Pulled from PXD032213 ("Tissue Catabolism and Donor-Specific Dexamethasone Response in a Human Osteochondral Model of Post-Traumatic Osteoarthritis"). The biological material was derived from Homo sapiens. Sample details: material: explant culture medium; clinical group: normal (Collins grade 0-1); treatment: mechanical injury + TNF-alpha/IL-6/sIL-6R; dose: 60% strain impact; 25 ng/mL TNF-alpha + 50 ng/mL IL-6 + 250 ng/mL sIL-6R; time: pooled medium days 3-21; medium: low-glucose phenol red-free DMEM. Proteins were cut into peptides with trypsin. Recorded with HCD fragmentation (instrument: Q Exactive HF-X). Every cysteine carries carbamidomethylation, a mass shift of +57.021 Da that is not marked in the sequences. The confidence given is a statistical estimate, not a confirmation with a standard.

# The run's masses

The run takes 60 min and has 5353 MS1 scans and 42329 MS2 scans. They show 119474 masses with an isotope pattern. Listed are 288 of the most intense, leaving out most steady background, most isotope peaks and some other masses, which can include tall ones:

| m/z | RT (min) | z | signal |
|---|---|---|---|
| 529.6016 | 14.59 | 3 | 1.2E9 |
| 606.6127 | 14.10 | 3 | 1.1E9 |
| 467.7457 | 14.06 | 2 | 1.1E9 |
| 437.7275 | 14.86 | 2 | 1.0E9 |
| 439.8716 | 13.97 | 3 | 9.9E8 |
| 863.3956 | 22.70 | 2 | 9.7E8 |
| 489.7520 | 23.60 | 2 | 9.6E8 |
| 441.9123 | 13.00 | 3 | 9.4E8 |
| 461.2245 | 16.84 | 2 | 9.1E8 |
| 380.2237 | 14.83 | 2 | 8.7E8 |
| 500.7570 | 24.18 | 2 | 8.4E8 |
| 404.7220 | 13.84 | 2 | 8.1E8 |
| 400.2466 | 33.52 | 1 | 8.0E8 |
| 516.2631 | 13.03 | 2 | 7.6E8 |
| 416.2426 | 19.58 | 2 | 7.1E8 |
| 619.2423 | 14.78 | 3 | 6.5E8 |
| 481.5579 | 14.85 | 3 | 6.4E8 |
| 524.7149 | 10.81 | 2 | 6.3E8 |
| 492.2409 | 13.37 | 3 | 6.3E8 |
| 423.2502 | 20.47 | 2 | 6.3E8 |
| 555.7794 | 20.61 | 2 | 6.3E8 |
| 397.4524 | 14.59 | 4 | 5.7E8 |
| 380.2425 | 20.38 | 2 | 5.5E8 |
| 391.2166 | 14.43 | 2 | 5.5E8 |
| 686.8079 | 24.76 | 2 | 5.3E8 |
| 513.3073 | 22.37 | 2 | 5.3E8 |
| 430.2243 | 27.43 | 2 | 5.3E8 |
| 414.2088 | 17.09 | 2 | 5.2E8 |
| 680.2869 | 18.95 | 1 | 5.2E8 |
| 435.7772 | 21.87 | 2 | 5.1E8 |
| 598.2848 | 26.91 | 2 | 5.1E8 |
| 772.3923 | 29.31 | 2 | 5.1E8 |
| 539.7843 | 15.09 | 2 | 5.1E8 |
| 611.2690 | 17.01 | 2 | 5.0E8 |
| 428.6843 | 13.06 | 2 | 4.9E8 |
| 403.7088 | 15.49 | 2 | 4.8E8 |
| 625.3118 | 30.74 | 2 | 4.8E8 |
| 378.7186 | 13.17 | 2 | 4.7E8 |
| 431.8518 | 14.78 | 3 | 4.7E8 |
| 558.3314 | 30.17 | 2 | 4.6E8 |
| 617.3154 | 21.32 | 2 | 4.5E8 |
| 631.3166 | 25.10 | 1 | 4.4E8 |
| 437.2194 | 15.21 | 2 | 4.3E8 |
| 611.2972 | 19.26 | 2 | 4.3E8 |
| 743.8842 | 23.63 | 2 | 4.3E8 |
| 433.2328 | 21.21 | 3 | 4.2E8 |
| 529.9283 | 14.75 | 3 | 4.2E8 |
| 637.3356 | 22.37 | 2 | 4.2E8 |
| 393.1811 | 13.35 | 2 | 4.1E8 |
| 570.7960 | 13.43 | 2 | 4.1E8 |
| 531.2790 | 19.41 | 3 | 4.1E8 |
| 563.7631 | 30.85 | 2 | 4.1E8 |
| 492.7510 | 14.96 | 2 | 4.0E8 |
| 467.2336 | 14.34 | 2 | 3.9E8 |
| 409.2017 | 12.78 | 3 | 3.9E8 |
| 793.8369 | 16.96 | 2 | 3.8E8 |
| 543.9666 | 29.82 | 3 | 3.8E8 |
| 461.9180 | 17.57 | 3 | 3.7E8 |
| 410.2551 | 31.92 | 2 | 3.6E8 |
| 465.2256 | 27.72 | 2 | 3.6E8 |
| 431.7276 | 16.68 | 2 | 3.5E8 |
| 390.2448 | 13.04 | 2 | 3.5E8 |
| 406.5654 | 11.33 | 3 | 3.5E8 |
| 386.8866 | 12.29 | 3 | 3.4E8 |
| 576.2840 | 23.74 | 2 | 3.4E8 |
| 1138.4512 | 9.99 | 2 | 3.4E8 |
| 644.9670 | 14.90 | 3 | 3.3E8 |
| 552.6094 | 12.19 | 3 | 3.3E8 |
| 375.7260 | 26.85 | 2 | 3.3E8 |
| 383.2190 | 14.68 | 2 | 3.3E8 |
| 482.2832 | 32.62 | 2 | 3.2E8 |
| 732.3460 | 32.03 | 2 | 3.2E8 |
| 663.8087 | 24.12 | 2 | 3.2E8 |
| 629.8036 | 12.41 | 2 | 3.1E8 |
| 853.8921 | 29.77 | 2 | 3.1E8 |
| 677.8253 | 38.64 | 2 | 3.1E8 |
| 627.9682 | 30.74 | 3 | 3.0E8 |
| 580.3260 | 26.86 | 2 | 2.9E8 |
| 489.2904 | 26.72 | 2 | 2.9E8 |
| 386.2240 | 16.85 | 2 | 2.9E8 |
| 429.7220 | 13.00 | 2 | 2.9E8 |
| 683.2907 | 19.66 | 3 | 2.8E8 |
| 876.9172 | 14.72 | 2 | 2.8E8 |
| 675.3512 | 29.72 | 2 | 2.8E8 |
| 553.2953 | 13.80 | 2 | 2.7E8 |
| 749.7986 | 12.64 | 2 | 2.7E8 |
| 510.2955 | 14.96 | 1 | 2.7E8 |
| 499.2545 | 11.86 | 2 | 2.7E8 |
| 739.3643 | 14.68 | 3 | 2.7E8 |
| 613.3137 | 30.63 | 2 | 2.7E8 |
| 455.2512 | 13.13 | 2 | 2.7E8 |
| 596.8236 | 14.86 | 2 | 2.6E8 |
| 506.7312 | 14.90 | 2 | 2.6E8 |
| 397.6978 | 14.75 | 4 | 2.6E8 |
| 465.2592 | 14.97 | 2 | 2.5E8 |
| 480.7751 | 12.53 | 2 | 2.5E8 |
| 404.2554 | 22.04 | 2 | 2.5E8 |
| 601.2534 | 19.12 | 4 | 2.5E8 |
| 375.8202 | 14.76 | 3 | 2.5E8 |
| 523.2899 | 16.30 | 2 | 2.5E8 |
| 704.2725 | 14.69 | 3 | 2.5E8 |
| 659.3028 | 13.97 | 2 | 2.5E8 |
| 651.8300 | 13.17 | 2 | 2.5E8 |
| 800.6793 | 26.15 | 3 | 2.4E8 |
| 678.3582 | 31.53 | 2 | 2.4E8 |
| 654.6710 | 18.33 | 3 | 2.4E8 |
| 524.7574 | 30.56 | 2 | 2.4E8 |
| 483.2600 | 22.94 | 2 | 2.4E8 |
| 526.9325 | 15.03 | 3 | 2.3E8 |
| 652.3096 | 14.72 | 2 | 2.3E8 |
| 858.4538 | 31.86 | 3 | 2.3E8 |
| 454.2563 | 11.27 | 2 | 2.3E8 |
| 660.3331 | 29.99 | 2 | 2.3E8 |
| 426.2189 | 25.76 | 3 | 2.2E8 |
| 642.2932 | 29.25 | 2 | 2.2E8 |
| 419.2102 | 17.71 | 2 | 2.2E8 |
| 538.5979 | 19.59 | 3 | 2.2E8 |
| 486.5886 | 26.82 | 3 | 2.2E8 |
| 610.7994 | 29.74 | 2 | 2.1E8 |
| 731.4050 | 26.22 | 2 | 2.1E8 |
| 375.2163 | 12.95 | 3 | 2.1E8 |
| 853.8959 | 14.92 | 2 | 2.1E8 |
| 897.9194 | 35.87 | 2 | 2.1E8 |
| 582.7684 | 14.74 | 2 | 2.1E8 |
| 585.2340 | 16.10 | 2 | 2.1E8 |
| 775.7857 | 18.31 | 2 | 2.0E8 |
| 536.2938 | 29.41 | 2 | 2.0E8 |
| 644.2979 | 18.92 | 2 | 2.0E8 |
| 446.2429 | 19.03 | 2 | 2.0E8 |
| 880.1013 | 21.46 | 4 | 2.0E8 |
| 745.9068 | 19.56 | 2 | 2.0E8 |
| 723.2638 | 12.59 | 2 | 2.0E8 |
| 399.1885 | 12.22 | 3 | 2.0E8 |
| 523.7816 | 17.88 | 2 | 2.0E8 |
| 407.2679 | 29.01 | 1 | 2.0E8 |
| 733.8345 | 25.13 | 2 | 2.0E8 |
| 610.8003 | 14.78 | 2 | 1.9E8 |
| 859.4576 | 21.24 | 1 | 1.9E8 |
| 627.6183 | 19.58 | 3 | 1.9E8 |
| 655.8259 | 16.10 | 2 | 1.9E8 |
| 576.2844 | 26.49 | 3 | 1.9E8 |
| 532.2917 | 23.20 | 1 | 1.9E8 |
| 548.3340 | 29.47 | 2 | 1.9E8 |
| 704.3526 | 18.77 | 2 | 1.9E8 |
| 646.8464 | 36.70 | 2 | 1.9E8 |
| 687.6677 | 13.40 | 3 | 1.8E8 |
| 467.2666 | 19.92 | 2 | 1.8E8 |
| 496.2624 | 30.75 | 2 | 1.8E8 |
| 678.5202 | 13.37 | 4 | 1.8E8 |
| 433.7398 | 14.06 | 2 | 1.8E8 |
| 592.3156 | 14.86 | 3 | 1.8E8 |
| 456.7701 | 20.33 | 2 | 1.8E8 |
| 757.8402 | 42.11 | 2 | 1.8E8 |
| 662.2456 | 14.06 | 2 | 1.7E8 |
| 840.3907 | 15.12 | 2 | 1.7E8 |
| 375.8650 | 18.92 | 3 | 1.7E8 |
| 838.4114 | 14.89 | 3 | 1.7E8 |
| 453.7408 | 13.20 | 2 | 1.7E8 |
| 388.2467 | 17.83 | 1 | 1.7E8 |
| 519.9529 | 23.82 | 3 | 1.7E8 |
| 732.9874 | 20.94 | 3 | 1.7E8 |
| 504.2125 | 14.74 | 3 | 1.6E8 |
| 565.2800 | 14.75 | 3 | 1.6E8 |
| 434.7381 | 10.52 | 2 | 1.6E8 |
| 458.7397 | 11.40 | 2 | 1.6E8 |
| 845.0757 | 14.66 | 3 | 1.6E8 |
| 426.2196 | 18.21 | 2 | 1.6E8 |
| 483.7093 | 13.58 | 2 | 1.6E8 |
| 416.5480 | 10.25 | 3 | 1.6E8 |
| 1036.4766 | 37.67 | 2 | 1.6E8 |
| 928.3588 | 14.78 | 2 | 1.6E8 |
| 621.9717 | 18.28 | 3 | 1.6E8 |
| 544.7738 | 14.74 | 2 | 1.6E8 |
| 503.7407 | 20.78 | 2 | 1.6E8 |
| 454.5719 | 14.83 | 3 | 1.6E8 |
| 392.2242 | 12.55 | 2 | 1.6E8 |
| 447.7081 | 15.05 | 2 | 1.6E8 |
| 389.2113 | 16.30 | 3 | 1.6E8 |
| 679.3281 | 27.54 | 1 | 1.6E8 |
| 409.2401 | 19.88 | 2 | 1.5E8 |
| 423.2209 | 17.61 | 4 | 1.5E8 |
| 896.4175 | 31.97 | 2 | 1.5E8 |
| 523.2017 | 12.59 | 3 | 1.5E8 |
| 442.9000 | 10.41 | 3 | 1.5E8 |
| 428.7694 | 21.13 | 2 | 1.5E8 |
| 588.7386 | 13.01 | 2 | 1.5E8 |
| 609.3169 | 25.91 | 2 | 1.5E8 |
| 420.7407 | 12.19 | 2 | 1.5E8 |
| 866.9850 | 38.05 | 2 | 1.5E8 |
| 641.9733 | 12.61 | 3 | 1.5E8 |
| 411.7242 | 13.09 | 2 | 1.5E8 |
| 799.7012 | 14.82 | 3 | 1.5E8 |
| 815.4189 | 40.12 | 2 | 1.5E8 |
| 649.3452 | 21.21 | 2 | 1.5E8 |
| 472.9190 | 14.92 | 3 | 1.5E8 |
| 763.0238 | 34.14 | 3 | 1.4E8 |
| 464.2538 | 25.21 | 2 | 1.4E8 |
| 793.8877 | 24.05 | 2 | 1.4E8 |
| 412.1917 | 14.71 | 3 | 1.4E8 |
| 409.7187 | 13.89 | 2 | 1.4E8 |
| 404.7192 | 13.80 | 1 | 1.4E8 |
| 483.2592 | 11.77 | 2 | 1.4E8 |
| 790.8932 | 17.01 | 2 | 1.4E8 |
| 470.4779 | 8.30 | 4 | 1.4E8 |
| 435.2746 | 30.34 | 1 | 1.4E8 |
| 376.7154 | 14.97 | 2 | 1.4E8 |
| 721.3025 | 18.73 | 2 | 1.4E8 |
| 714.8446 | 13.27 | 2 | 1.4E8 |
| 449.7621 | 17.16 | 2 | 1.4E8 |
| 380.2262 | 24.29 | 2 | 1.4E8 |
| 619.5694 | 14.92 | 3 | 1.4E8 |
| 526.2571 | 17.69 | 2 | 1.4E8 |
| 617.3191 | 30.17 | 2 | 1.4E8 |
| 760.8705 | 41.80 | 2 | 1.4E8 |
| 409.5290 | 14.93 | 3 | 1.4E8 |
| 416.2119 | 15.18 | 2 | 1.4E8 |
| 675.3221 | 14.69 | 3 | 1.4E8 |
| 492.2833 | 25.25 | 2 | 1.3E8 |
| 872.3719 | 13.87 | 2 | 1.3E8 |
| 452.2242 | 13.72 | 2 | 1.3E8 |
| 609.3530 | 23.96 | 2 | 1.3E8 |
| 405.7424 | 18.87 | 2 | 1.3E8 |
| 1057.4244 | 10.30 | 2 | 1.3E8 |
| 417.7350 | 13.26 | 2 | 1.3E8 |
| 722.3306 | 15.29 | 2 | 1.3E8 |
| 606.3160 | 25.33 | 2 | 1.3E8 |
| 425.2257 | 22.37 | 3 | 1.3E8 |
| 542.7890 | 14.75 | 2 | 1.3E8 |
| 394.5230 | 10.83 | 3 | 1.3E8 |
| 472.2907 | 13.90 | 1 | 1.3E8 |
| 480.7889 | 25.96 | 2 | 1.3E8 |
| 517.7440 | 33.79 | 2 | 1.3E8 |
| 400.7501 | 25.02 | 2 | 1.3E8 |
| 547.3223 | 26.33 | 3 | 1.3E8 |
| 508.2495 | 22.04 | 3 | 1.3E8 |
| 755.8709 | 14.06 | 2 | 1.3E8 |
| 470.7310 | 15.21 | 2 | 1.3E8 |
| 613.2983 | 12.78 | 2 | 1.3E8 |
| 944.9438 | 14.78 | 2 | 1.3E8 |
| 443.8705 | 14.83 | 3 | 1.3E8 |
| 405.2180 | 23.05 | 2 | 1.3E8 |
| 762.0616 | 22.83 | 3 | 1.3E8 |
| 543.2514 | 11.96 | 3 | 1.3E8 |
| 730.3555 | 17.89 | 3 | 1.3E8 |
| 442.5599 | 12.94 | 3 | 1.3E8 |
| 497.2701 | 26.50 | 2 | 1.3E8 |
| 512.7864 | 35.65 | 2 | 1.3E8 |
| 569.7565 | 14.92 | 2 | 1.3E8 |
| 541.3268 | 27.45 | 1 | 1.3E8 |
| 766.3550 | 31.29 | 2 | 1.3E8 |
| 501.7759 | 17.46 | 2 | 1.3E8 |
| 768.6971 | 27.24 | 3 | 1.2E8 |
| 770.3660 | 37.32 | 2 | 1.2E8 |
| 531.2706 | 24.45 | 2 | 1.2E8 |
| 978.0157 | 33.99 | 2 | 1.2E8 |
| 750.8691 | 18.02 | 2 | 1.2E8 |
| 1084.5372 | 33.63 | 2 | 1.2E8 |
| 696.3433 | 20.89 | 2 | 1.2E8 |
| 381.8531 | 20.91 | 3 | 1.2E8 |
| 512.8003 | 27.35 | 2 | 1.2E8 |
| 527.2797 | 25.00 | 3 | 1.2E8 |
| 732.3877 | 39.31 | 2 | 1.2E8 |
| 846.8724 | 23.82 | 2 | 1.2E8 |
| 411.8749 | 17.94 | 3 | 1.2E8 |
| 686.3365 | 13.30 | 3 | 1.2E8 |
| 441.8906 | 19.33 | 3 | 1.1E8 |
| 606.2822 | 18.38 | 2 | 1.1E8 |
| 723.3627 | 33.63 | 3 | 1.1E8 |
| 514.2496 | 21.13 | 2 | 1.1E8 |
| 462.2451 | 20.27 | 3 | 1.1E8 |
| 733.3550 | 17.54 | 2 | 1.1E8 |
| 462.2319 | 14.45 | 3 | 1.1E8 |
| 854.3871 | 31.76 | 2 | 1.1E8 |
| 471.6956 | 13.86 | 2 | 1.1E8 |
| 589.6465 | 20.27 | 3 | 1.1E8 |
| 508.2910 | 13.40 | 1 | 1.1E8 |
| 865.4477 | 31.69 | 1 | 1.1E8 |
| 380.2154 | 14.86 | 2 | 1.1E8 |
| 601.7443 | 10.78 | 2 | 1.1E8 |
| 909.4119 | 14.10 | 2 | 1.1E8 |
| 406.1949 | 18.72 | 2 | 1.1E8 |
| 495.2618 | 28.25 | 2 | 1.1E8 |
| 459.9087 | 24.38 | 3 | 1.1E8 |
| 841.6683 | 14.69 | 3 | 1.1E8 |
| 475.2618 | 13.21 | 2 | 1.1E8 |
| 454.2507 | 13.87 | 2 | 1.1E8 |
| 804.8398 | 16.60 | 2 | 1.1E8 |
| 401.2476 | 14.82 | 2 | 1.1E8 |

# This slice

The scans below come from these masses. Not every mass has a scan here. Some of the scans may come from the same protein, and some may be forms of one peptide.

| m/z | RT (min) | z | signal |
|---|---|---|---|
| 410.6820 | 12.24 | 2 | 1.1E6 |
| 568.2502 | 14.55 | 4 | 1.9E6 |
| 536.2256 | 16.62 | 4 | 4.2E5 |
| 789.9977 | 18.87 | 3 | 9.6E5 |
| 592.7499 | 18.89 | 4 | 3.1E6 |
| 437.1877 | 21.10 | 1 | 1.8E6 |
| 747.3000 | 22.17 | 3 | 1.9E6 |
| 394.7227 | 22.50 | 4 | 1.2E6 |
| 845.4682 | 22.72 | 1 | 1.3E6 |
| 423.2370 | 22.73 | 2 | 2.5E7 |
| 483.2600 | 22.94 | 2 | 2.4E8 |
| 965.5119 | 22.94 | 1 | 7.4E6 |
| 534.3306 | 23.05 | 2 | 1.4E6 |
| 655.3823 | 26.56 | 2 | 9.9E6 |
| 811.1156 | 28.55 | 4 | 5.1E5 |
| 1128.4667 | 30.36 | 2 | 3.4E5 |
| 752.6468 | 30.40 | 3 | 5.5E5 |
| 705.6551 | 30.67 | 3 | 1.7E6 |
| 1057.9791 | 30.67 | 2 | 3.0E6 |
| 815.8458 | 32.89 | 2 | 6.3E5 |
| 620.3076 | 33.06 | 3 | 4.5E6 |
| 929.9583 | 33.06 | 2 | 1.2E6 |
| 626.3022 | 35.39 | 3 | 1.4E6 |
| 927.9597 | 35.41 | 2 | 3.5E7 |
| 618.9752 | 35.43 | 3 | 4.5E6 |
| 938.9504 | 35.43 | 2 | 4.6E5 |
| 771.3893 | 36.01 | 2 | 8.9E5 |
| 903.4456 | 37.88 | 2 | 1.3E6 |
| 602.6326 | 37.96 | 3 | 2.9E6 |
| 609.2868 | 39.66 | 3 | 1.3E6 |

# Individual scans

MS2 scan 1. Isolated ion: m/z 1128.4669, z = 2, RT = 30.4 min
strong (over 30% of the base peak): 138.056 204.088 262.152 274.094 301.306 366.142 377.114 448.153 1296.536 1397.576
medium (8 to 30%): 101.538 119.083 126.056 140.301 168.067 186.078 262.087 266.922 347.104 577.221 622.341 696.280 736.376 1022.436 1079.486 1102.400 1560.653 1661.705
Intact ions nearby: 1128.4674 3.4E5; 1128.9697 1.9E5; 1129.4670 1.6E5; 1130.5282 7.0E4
Peak labels:
* 377.11 = b3+
* 1397.58 = y13+
* 448.15 = b4+
* 262.15 = y2+
* 1296.54 = y12+
* 1079.49 = y10+
* 1560.65 = y14+
* 736.38 = y6+
* 262.09 = b2+
* 1661.71 = y15+
* 347.10 = CDA internal
* 622.34 = y5+
Best hit: TCDAFTYTGCGGNDNNFVSR
Confidence: almost certain

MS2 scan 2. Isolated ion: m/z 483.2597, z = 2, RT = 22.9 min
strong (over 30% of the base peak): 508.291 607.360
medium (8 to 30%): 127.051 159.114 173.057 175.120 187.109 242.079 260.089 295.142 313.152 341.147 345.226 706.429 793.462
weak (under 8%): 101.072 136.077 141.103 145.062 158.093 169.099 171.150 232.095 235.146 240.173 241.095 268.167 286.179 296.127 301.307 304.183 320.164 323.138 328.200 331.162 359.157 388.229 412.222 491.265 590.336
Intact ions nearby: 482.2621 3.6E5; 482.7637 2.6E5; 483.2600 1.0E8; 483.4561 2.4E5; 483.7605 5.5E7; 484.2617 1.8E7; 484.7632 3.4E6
Peak labels:
* 607.36 = y5+
* 508.29 = y4+
* 345.23 = y3+
* 260.09 = b3+
* 159.11 = SV-CO internal
* 242.08 = b3-H2O+
* 341.15 = b4-H2O+
* 793.46 = y7+
* 173.06 = b2+
* 175.12 = y1+
* 706.43 = y6+
* 187.11 = SV internal
* 359.16 = b4+
* 145.06 = a2+
* 331.16 = a4+
* 491.27 = y4-NH3+
* 328.20 = y3-NH3+
* 158.09 = y1-NH3+
* 268.17 = SVV-H2O internal
* 232.10 = a3+
* 320.16 = VYG internal
* 136.08 = imm Y
* 304.18 = y5++
* 590.34 = y5-NH3+
* 169.10 = SV-H2O internal
* 286.18 = SVV internal
* 388.23 = y7-H2O++
Best hit: GDSVVYGLR
Confidence: almost certain

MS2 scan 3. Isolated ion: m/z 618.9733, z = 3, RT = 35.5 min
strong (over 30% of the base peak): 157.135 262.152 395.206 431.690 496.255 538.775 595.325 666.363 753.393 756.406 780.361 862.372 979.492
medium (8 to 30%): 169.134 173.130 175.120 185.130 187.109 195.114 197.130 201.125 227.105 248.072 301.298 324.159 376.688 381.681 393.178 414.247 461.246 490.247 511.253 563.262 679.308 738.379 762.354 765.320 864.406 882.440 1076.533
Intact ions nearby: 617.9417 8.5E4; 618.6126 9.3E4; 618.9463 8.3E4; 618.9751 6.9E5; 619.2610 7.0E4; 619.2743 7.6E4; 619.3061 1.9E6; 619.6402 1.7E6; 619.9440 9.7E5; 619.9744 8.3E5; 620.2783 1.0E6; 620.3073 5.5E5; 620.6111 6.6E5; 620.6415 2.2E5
Peak labels:
* 862.37 = y7+
* 157.14 = a2+
* 431.69 = y7++
* 262.15 = y2+
* 511.25 = PVAQD internal
* 175.12 = y1+
* 563.26 = y4+
* 765.32 = y6+
* 185.13 = b2+
Best hit: AIPVAQDLNAPSDWDSR
Confidence: highly likely

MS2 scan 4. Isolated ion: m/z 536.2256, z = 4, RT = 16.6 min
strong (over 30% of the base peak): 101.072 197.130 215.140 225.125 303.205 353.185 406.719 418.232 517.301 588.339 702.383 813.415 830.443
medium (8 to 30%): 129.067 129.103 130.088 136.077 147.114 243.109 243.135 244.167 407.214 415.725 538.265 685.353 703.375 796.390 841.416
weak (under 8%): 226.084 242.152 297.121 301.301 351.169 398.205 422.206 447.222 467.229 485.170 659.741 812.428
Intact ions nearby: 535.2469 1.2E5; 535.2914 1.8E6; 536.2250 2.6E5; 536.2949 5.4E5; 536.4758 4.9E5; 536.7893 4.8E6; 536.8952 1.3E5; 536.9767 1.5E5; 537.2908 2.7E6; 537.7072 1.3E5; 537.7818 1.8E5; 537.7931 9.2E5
Peak labels:
* 147.11 = y1+
* 136.08 = imm Y
* 129.10 = y1-H2O+
* 130.09 = y1-NH3+
* 659.74 = b11++
* 447.22 = y4+
* 485.17 = b8++
Best hit: TGSHHCECYEGYTLNADK
Confidence: about even

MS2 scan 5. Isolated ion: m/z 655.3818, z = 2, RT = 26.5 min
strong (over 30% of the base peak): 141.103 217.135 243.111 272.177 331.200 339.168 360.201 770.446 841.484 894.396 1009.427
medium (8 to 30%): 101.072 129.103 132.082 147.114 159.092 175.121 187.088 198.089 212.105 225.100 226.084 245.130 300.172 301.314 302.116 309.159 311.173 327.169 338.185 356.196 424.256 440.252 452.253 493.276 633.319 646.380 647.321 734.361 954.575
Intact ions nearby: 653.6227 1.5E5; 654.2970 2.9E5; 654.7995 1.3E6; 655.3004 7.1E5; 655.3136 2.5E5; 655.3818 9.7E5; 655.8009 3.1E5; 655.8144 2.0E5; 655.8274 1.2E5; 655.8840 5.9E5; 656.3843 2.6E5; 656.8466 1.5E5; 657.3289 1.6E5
Peak labels:
* 331.20 = y3+
* 770.45 = y7+
* 339.17 = b3-NH3+
* 243.11 = b2+
* 841.48 = y8+
* 356.20 = b3+
* 646.38 = precursor-H2O++
* 452.25 = b4-NH3+
* 225.10 = b2-H2O+
* 954.58 = y9+
* 129.10 = y1-H2O+
* 147.11 = y1+
* 338.19 = b3-H2O+
* 327.17 = PQT internal
* 440.25 = PQTL internal
* 309.16 = PQT-H2O internal
* 101.07 = a1+
* 226.08 = b2-NH3+
Best hit: QNLLAPQTLPSK
Confidence: almost certain

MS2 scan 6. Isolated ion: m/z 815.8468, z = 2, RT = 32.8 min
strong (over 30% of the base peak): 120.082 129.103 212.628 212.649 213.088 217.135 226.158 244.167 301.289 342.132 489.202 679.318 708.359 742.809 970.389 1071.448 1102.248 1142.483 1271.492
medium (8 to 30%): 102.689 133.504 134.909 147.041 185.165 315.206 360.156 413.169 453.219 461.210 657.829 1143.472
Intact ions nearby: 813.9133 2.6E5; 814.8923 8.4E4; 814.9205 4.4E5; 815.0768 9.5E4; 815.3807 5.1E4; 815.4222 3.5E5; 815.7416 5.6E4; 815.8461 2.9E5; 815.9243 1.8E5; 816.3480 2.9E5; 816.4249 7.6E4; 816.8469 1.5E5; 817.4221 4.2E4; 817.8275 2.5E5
Peak labels:
* 244.17 = y2+
* 120.08 = imm F
* 1071.45 = y9+
* 342.13 = PDE internal
* 213.09 = PD internal
* 129.10 = y1-H2O+
* 970.39 = y8+
* 679.32 = y6+
* 1142.48 = y10+
* 489.20 = b4+
* 217.14 = a2+
* 226.16 = y2-H2O+
* 360.16 = b3+
* 413.17 = PDEA internal
* 315.21 = y3+
Best hit: FPDEATCMGFCAPK
Confidence: almost certain

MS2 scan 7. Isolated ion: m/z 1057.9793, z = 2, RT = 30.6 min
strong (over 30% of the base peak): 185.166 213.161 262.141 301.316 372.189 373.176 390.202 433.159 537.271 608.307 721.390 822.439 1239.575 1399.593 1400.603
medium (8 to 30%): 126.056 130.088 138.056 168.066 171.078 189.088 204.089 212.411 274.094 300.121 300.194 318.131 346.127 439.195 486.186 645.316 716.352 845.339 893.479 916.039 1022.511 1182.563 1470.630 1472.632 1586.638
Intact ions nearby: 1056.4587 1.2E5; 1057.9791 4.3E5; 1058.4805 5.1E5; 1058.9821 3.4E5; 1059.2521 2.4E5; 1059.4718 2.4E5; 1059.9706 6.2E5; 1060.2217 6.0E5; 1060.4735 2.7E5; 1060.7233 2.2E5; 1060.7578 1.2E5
Peak labels:
* 608.31 = y5+
* 537.27 = y4+
* 185.17 = a2+
* 1239.58 = y11+
* 213.16 = b2+
* 262.14 = y2+
* 390.20 = y3+
* 822.44 = y7+
* 433.16 = STED internal
* 372.19 = y3-H2O+
* 1400.60 = y12+ iso1
* 1399.59 = y12+
* 373.18 = y3-NH3+
* 721.39 = y6+
* 893.48 = y8+
* 300.19 = b3+
* 300.12 = STE-H2O internal
* 189.09 = ST internal
* 171.08 = ST-H2O internal
* 1470.63 = y13+
* 318.13 = STE internal
* 1182.56 = y10+
* 1022.51 = y9+
* 130.09 = y1-NH3+
* 346.13 = TED internal
* 716.35 = b7+
* 645.32 = b6+
Best hit: LVSTEDACGCEATLAFQDK
Confidence: almost certain

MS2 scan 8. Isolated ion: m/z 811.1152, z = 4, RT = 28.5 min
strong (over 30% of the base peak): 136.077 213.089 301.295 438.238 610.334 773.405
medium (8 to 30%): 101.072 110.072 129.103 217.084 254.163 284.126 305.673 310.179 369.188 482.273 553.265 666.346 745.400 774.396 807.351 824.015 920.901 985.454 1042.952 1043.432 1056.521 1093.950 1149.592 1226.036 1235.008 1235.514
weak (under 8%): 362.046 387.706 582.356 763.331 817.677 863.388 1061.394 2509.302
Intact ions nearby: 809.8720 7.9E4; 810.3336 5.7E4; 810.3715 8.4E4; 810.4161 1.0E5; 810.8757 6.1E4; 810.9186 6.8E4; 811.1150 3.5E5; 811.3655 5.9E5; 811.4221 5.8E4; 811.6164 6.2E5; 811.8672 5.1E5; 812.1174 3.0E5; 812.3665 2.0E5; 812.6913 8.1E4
Peak labels:
* 136.08 = imm Y
* 610.33 = b5+
* 773.41 = b6+
* 213.09 = PD internal
* 438.24 = y4+
* 553.27 = y5+
* 745.40 = a6+
* 1235.51 = y22++ iso1
* 482.27 = b4+
* 1042.95 = y18++
* 217.08 = TD internal
* 369.19 = b3+
* 254.16 = b2+
* 920.90 = y16++
* 284.13 = PDA internal
* 101.07 = imm Q
* 1056.52 = b9+
* 129.10 = y1-H2O+
* 666.35 = y6+
* 310.18 = y2+
* 110.07 = imm H
* 1226.04 = y22-H2O++
* 305.67 = b5++
* 1235.01 = y22++
* 863.39 = y15++
Best hit: RPDIQYPDATDEDITSHM[Oxidation]ESEELN[Deamidated]GAYK
Confidence: highly likely

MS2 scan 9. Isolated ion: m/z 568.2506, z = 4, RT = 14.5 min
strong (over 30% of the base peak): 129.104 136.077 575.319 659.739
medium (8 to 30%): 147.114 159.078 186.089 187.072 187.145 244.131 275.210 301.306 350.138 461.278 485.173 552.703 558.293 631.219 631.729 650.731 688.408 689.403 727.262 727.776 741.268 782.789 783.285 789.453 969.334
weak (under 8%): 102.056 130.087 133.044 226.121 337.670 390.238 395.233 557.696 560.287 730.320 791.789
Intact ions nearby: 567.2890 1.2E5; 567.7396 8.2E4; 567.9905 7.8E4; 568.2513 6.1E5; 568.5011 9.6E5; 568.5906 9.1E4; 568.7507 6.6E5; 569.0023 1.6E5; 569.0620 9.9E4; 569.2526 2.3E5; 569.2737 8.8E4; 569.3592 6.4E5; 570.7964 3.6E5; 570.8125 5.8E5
Peak labels:
* 136.08 = imm Y
* 659.74 = b11++
* 575.32 = y5+
* 129.10 = y1-H2O+
* 275.21 = y2+
* 485.17 = b8++
* 631.22 = b10++
* 461.28 = y4+
* 688.41 = y6+
* 741.27 = b12++
* 783.29 = b13-H2O++ iso1
* 782.79 = b13-H2O++
* 147.11 = y1+
* 650.73 = b11-H2O++
* 159.08 = b2+
* 558.29 = y5-NH3+
* 186.09 = NA internal
* 789.45 = y7+
* 244.13 = DK internal
* 969.33 = b8+
* 350.14 = YEG internal
* 187.07 = EG internal
* 791.79 = b13++
* 102.06 = imm E
* 390.24 = y3+
* 557.70 = b9-H2O++
* 130.09 = y1-NH3+
* 395.23 = y7++
* 133.04 = imm C(cam)
Best hit: TGSHHCECYEGYTLNADKK
Confidence: almost certain

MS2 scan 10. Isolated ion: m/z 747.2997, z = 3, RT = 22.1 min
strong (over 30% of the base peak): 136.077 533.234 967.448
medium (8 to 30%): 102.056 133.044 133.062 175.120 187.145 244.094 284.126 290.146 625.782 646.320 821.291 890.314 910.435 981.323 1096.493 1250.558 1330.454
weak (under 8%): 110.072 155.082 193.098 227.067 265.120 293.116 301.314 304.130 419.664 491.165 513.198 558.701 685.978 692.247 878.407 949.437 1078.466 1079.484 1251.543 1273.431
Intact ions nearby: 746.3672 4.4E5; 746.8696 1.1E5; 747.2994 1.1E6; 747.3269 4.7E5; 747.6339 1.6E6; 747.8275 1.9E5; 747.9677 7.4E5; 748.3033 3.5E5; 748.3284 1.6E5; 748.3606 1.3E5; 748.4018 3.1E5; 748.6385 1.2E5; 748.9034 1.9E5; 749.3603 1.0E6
Peak labels:
* 136.08 = imm Y
* 967.45 = y8+
* 533.23 = y4+
* 646.32 = y5+
* 175.12 = y1+
* 981.32 = b8+
* 290.15 = y2+
* 102.06 = imm E
* 1096.49 = y9+
* 910.44 = y7+
* 821.29 = b7+
* 244.09 = NE internal
* 133.04 = imm C(cam)
* 1330.45 = b11+
* 293.12 = YE internal
* 491.17 = b8++
* 265.12 = YT internal
* 692.25 = b6+
* 110.07 = imm H
* 949.44 = y8-H2O+
* 1273.43 = b10+
* 513.20 = YEGY internal
Best hit: SGSYHCECYEGYTLNEDR
Confidence: almost certain

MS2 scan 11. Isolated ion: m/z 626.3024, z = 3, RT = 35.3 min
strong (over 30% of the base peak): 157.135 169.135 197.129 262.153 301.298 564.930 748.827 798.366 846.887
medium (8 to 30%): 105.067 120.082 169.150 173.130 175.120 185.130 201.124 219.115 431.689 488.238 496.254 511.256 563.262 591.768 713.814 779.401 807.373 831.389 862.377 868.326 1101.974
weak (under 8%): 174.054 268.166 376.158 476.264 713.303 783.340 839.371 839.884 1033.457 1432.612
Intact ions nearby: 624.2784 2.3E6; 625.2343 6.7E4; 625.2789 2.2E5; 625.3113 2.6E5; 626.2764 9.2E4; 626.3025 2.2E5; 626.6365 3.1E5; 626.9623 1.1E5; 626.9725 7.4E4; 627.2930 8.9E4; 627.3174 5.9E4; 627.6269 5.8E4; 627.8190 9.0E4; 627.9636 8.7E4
Relative to scan 3, the neutral mass is about 21.99 Da heavier. The peaks in common include that scan's b2+, y1+, y2+, y4+, y7+ and y7++.
Peak labels:
* 157.14 = a2+
* 262.15 = y2+
* 169.14 = PV-CO internal
* 748.83 = y13++
* 846.89 = y15++
* 564.93 = y15+++
* 197.13 = PV internal
* 798.37 = y14++
* 175.12 = y1+
* 185.13 = b2+
* 563.26 = y4+
* 862.38 = y7+
* 431.69 = y7++
* 268.17 = PVA internal
* 713.30 = y12++
Best hit: AIPVAQDLNAPSDWDSR + a sodium ion in place of a proton (+21.982 Da) (site open)
Confidence: highly likely

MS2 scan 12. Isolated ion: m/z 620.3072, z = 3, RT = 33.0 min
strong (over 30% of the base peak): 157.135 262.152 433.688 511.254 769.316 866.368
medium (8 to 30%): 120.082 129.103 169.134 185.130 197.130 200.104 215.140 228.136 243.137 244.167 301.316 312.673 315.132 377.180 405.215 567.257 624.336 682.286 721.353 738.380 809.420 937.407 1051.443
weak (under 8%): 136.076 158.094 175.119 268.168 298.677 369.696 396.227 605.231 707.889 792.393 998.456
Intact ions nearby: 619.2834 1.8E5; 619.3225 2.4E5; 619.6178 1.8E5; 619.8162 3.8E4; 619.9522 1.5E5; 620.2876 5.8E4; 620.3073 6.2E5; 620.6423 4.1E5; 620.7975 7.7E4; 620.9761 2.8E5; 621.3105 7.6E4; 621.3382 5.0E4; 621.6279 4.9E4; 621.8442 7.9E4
Against scan 3, the neutral mass is about 4.00 Da heavier. Recurring here: that scan's b2+, y1+ and y2+. Moved by the same mass, divided by the ion's charge: that scan's y4+ to 567.26, y6+ to 769.32, y7+ to 866.37, y7++ to 433.69.
Peak labels:
* 866.37 = y7+
* 157.14 = a2+
* 433.69 = y7++
* 511.25 = PVAQD internal
* 262.15 = y2+
* 769.32 = y6+
* 169.13 = PV-CO internal
* 197.13 = PV internal
* 185.13 = b2+
* 567.26 = y4+
* 937.41 = y8+
* 624.34 = PVAQDL internal
* 1051.44 = y9+
* 682.29 = y5+
* 377.18 = y3+
* 315.13 = AQD internal
* 228.14 = LN internal
* 200.10 = AQ internal
* 396.23 = PVAQ internal
* 158.09 = y1-NH3+
* 268.17 = PVA internal
* 175.12 = y1+
Best hit: AIPVAQDLNAPSDW[Trp->Kynurenin]DSR
Confidence: highly likely

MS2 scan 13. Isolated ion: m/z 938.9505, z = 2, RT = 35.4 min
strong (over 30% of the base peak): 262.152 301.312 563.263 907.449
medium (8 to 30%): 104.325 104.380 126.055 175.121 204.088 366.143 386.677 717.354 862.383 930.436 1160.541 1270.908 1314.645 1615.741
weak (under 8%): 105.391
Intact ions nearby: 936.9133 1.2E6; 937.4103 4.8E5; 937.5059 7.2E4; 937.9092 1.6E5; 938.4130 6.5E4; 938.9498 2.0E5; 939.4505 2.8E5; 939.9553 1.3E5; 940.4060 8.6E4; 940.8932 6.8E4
Peak labels:
* 262.15 = y2+
* 563.26 = y4+
* 930.44 = precursor-NH3++
* 1615.74 = b15+
* 1314.65 = b13+
* 1160.54 = y10+
* 717.35 = b7+
* 175.12 = y1+
* 862.38 = y7+
Best hit: AIPVAQDLNAPSDWDSR with a sodium ion in place of a proton (+21.982 Da) (unlocalised)
Confidence: about even

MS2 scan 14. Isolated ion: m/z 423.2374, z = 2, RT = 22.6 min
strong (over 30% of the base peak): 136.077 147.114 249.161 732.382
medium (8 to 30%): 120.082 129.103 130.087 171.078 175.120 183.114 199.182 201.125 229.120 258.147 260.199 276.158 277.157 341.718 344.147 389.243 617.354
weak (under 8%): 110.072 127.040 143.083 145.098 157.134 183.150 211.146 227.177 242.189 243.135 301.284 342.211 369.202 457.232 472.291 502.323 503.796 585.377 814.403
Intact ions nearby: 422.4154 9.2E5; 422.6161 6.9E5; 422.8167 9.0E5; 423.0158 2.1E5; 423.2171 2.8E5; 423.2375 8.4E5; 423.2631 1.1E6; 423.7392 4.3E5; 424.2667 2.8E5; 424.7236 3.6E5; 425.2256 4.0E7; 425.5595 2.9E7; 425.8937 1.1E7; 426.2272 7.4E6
Peak labels:
* 147.11 = y1+
* 732.38 = y6+
* 129.10 = y1-H2O+
* 130.09 = y1-NH3+
* 344.15 = b3+
* 201.13 = a2+
* 617.35 = y5+
* 229.12 = b2+
* 389.24 = y3+
* 276.16 = y2+
* 258.15 = y2-H2O+
* 199.18 = IL-CO internal
* 502.32 = y4+
* 243.14 = LE internal
* 457.23 = b4+
* 227.18 = IL internal
Best hit: LDDILEK
Confidence: almost certain

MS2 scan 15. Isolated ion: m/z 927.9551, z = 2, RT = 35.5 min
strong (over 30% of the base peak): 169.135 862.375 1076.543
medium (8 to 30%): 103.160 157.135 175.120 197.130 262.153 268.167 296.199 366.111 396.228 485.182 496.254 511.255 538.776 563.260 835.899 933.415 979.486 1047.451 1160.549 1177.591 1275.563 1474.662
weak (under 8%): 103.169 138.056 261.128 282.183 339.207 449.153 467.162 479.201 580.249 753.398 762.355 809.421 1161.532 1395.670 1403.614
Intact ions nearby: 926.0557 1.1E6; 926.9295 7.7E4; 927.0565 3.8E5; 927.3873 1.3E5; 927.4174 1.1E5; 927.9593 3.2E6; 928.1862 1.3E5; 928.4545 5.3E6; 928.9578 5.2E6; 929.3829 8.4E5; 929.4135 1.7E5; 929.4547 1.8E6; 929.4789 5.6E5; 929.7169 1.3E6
Same neutral mass as scan 3, at another charge and at about the same time. Shared peaks include that scan's y1+, y2+, y4+ and y7+.
Peak labels:
* 862.38 = y7+
* 262.15 = y2+
* 835.90 = y15++
* 268.17 = PVA internal
* 933.42 = y8+
* 1047.45 = y9+
* 511.26 = PVAQD internal
* 175.12 = y1+
* 157.14 = a2+
* 563.26 = y4+
* 1160.55 = y10+
* 1275.56 = y11+
* 1474.66 = y13+
* 396.23 = PVAQ internal
* 282.18 = b3+
* 1403.61 = y12+
Best hit: AIPVAQDLNAPSDWDSR
Confidence: almost certain

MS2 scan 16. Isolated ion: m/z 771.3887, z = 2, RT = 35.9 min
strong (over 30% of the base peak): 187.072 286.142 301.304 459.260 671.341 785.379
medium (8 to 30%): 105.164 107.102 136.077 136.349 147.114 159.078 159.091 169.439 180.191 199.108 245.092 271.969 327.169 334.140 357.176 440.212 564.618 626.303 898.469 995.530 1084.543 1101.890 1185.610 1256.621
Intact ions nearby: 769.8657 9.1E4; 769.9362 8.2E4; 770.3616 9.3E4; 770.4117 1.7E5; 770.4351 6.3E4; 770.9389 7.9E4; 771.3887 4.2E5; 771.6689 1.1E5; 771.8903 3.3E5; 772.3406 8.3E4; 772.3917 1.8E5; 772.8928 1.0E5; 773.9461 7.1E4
Peak labels:
* 459.26 = y4+
* 286.14 = b3+
* 187.07 = b2+
* 671.34 = y6+
* 785.38 = y7+
* 898.47 = y8+
* 1256.62 = y11+
* 357.18 = b4+
* 159.08 = a2+
* 1084.54 = y9+
* 1185.61 = y10+
* 626.30 = b6-H2O+
* 440.21 = b5-H2O+
* 147.11 = y1+
* 159.09 = imm W
Best hit: DAVATWLNPDPSQK
Confidence: almost certain

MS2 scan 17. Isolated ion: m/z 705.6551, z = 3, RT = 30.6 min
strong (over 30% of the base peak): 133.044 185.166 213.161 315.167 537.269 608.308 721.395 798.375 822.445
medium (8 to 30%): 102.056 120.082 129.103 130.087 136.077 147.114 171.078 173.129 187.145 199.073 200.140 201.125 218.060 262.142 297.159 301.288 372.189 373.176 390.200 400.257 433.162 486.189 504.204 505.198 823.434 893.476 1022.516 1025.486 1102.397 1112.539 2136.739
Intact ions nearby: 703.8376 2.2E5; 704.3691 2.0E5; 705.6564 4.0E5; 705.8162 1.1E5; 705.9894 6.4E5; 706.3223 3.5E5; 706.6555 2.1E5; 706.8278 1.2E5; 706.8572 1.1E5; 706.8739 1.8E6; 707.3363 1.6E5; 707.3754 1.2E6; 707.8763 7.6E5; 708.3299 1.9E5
The same neutral mass as scan 7, at another charge and at about the same time. Recurring here: that scan's y2+, y3+, y4+, y5+, y6+, y7+, y8+ and y9+.
Peak labels:
* 185.17 = a2+
* 608.31 = y5+
* 537.27 = y4+
* 213.16 = b2+
* 822.45 = y7+
* 133.04 = imm C(cam)
* 721.40 = y6+
* 893.48 = y8+
* 102.06 = imm E
* 147.11 = y1+
* 218.06 = CG internal
* 129.10 = y1-H2O+
* 262.14 = y2+
* 373.18 = y3-NH3+
* 390.20 = y3+
* 120.08 = imm F
* 433.16 = STED internal
* 130.09 = y1-NH3+
* 1022.52 = y9+
* 372.19 = y3-H2O+
Best hit: LVSTEDACGCEATLAFQDK
Confidence: almost certain

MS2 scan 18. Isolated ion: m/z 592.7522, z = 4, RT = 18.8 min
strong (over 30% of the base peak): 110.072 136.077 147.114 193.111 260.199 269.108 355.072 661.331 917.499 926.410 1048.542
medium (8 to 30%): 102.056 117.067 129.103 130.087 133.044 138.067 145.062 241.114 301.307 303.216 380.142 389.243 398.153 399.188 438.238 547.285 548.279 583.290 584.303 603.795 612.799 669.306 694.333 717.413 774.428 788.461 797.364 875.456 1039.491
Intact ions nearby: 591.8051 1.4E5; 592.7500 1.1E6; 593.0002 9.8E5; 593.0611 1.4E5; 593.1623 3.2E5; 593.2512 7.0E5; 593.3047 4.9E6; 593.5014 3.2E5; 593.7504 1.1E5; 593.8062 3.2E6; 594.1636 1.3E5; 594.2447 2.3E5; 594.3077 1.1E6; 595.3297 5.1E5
Peak labels:
* 110.07 = imm H
* 136.08 = imm Y
* 147.11 = y1+
* 661.33 = y5+
* 129.10 = y1-H2O+
* 548.28 = y9++
* 145.06 = b2+
* 875.46 = y7+
* 133.04 = imm C(cam)
* 102.06 = imm E
* 438.24 = y7++
* 612.80 = y10++
* 117.07 = a2+
* 130.09 = y1-NH3+
* 303.22 = y2+
* 694.33 = y11++
* 547.29 = y4+
* 603.80 = y10-H2O++
Best hit: SGSYHCECYEGYTLNEDRK
Confidence: almost certain
Likely co-fragmented peptide: HMEASLQELK (2+), giving y2+ 260.20, b2+ 269.11, y3+ 389.24, b3+ 398.15, b6+ 669.31, y7+ 788.46, b7+ 797.36, y8+ 917.50, b8+ 926.41, b9+ 1039.49, y9+ 1048.54

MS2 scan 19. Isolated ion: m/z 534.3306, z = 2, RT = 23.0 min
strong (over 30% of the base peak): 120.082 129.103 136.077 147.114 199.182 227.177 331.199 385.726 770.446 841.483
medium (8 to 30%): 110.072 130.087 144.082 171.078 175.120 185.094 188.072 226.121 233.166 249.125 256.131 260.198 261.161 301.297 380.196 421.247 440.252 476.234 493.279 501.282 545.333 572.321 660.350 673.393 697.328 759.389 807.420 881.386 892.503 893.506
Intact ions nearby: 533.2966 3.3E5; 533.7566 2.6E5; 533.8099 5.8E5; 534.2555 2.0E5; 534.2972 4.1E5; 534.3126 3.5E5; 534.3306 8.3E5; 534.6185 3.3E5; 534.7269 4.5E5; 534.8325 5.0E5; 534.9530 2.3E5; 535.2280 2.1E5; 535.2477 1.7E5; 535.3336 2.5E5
Relative to scan 5, this peptide measures about 242.10 Da lighter. The peaks in common include scan 5's y1+, y3+, y7+ and y8+.
Peak labels:
* 199.18 = a2+
* 227.18 = b2+
* 385.73 = y7++
* 770.45 = y7+
* 147.11 = y1+
* 841.48 = y8+
* 129.10 = y1-H2O+
* 331.20 = y3+
* 130.09 = y1-NH3+
* 226.12 = PQ internal
* 185.09 = PS internal
* 440.25 = PQTL internal
* 421.25 = y8++
* 545.33 = y5+
* 673.39 = y6+
Best hit: LLAPQTLPSK
Confidence: almost certain

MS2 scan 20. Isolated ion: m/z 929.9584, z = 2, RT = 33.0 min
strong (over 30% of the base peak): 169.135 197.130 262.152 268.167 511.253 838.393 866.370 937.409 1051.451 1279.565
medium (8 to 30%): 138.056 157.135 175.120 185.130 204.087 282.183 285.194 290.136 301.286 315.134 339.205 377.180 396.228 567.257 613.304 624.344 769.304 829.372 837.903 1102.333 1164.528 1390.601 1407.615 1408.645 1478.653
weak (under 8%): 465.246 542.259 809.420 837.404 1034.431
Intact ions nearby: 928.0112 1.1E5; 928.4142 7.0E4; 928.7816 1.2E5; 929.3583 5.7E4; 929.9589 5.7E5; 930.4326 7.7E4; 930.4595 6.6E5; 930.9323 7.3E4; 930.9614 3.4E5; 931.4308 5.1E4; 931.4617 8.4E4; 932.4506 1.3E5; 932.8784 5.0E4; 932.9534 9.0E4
Same neutral mass as scan 12, at another charge and at about the same time. Recurring here: that scan's b2+, y1+, y2+, y3+, y4+, y7+, y8+ and y9+.
Peak labels:
* 866.37 = y7+
* 169.14 = PV-CO internal
* 197.13 = PV internal
* 262.15 = y2+
* 937.41 = y8+
* 1051.45 = y9+
* 268.17 = PVA internal
* 511.25 = PVAQD internal
* 1279.57 = y11+
* 396.23 = PVAQ internal
* 837.90 = y15++
* 1164.53 = y10+
* 1478.65 = y13+
* 157.14 = a2+
* 567.26 = y4+
* 829.37 = y15-NH3++
* 315.13 = AQD internal
* 282.18 = b3+
* 1407.62 = y12+
* 377.18 = y3+
* 185.13 = b2+
* 624.34 = PVAQDL internal
* 175.12 = y1+
* 1390.60 = y12-NH3+
* 1034.43 = y9-NH3+
Best hit: AIPVAQDLNAPSDW[Trp->Kynurenin]DSR
Confidence: highly likely

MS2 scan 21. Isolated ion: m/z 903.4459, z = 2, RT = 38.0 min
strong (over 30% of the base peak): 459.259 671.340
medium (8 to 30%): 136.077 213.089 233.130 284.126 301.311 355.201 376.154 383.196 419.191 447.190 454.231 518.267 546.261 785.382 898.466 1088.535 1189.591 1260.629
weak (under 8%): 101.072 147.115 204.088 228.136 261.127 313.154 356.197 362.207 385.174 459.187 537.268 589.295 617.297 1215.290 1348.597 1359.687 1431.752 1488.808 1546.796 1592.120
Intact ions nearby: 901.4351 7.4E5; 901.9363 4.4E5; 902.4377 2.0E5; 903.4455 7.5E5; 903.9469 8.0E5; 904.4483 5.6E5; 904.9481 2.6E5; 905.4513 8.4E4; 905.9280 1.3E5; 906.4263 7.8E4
Against scan 16, the neutral mass is about 264.11 Da heavier. The peaks in common include scan 16's y1+, y4+, y6+, y7+ and y8+.
Peak labels:
* 459.26 = y4+
* 671.34 = y6+
* 1260.63 = y11+
* 284.13 = PDA internal
* 518.27 = a5+
* 383.20 = PDAV internal
* 785.38 = y7+
* 546.26 = b5+
* 447.19 = b4+
* 1189.59 = y10+
* 136.08 = imm Y
* 376.15 = b3+
* 213.09 = PD internal
* 454.23 = PDAVA internal
* 898.47 = y8+
* 233.13 = a2+
* 1088.54 = y9+
* 617.30 = b6+
* 147.12 = y1+
* 228.14 = LN internal
* 1359.69 = y12+
* 261.13 = b2+
* 362.21 = y3+
* 101.07 = imm Q
* 313.15 = PSQ internal
Best hit: YPDAVATW[Trp->Kynurenin]LNPDPSQK
Confidence: highly likely

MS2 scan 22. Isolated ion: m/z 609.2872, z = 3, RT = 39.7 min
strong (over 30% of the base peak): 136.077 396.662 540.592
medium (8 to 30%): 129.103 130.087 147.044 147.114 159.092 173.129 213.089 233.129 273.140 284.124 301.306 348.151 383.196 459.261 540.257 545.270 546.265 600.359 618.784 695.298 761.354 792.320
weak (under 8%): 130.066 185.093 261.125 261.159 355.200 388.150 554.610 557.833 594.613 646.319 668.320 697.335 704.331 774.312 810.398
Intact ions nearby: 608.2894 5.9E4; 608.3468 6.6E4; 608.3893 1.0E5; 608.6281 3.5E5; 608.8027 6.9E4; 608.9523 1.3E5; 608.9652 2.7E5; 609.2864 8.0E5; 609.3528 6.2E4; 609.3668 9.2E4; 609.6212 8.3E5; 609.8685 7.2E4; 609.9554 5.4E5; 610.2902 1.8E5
Peak labels:
* 136.08 = imm Y
* 396.66 = y7-NH3++
* 695.30 = y6+
* 147.11 = y1+
* 284.12 = PDA internal
* 459.26 = y4+
* 213.09 = PD internal
* 159.09 = imm W
* 233.13 = a2+
* 383.20 = PDAV internal
* 792.32 = y7-NH3+
* 546.27 = b5+
* 129.10 = y1-H2O+
* 130.09 = y1-NH3+
* 348.15 = y6++
* 185.09 = PS internal
* 261.13 = b2+
Best hit: YPDAVATWLNPDPSQK with an aluminium ion in place of three protons (+23.958 Da) (unlocalised)
Confidence: about even

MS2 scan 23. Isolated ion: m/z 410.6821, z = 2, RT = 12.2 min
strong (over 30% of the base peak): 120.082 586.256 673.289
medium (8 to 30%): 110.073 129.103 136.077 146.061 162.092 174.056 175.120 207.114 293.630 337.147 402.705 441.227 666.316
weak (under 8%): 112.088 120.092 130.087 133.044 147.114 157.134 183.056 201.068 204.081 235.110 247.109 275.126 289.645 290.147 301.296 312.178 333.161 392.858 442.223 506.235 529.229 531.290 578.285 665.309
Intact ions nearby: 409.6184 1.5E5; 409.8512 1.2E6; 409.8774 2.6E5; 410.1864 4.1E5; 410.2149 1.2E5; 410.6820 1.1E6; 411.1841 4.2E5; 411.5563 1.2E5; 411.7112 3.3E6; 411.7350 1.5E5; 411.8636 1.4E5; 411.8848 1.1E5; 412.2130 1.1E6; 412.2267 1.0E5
Peak labels:
* 120.08 = imm F
* 673.29 = y6+
* 586.26 = y5+
* 175.12 = y1+
* 110.07 = imm H
* 207.11 = a2+
* 337.15 = y6++
* 293.63 = y5++
* 529.23 = y4+
* 112.09 = imm R-NH3
* 235.11 = b2+
* 133.04 = imm C(cam)
* 312.18 = y2+
Best hit: FSGGCHR
Confidence: almost certain

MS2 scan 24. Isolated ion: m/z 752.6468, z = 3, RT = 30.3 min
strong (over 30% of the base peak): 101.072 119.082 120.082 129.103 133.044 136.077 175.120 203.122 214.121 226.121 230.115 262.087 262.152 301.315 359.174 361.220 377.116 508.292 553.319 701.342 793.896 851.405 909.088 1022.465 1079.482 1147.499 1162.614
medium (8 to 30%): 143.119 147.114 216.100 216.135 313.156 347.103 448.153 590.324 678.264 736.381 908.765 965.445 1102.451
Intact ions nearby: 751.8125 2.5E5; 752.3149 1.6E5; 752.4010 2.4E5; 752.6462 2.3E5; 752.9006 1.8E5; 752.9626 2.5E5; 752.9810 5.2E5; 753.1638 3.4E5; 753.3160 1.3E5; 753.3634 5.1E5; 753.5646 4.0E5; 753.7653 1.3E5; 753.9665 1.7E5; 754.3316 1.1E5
The same neutral mass as scan 1, in a different charge state and at about the same time. The peaks in common include that scan's b2+, b3+, b4+, y2+, y6+ and y10+.
Peak labels:
* 262.15 = y2+
* 851.41 = y7+
* 136.08 = imm Y
* 1079.48 = y10+
* 175.12 = y1+
* 133.04 = imm C(cam)
* 361.22 = y3+
* 262.09 = b2+
* 120.08 = imm F
* 508.29 = y4+
* 377.12 = b3+
* 1022.47 = y9+
* 965.45 = y8+
* 736.38 = y6+
* 448.15 = b4+
* 347.10 = CDA internal
* 678.26 = b6-H2O+
Best hit: TCDAFTYTGCGGNDNNFVSR
Confidence: almost certain

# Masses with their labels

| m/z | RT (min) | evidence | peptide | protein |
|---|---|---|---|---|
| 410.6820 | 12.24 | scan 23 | FSGGCHR | TFPI2 |
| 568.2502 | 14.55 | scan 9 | TGSHHCECYEGYTLNADKK | MATN3 |
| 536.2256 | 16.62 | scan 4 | TGSHHCECYEGYTLNADK (uncertain) | MATN3, if the peptide is right |
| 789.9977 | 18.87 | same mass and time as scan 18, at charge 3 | SGSYHCECYEGYTLNEDRK | MATN3 |
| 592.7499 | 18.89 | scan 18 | SGSYHCECYEGYTLNEDRK | MATN3 |
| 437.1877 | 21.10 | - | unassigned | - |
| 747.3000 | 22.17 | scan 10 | SGSYHCECYEGYTLNEDR | MATN3 |
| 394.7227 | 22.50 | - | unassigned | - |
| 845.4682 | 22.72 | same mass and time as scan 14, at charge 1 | LDDILEK | MATN3 (or a close relative) |
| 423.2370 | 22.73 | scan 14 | LDDILEK | MATN3 (or a close relative) |
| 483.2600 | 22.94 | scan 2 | GDSVVYGLR | SPP1 |
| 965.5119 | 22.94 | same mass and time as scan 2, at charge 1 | GDSVVYGLR | SPP1 |
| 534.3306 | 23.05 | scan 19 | LLAPQTLPSK | a variant or close relative of SPP1 |
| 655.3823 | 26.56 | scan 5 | QNLLAPQTLPSK | a variant or close relative of SPP1 |
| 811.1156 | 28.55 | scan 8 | RPDIQYPDATDEDITSHM[Oxidation]ESEELN[Deamidated]GAYK | SPP1 |
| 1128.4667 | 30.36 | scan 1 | TCDAFTYTGCGGNDNNFVSR | TFPI2 |
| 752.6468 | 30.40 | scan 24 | TCDAFTYTGCGGNDNNFVSR | TFPI2 |
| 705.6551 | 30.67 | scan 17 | LVSTEDACGCEATLAFQDK | MATN3 |
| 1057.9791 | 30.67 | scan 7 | LVSTEDACGCEATLAFQDK | MATN3 |
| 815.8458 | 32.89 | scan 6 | FPDEATCMGFCAPK | TFPI2 |
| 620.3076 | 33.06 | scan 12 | AIPVAQDLNAPSDW[Trp->Kynurenin]DSR | SPP1 |
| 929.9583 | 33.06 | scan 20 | AIPVAQDLNAPSDW[Trp->Kynurenin]DSR | SPP1 |
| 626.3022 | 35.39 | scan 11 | AIPVAQDLNAPSDWDSR, carrying a sodium ion in place of a proton (+21.982 Da) at an undetermined site | SPP1 |
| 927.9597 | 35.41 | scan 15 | AIPVAQDLNAPSDWDSR | SPP1 |
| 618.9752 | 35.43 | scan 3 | AIPVAQDLNAPSDWDSR | SPP1 |
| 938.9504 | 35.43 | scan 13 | AIPVAQDLNAPSDWDSR with a sodium ion in place of a proton (+21.982 Da); the site is not settled (only a guess) | SPP1, if the peptide is right |
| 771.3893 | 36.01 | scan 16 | DAVATWLNPDPSQK | SPP1 |
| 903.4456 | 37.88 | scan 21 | YPDAVATW[Trp->Kynurenin]LNPDPSQK | SPP1 |
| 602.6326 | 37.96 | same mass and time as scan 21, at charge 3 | YPDAVATW[Trp->Kynurenin]LNPDPSQK | SPP1 |
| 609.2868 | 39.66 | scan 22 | YPDAVATWLNPDPSQK + an aluminium ion in place of three protons (+23.958 Da) (site open) (only a guess) | SPP1, if the peptide is right |

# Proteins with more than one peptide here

- Scans 1, 6, 23 and 24: 3 peptides of Tissue factor pathway inhibitor 2 (TFPI2, P48307). These scans cover residues 126-132, 139-152 and 182-201 of its 235 residues.
- Scans 2, 3, 5, 8, 11, 12, 15, 16, 19, 20 and 21: 7 peptides of Osteopontin (SPP1, P10451) or of its close relatives. Scans 13 and 22 may belong here too.
- Scans 7, 9, 10, 14, 17 and 18: 5 peptides of Matrilin-3 (MATN3, O15232). These scans cover residues 326-344, 368-386, 439-457 and 469-475 of its 486 residues. 1 of the peptides could also come from a close relative. Scan 4 may belong here too.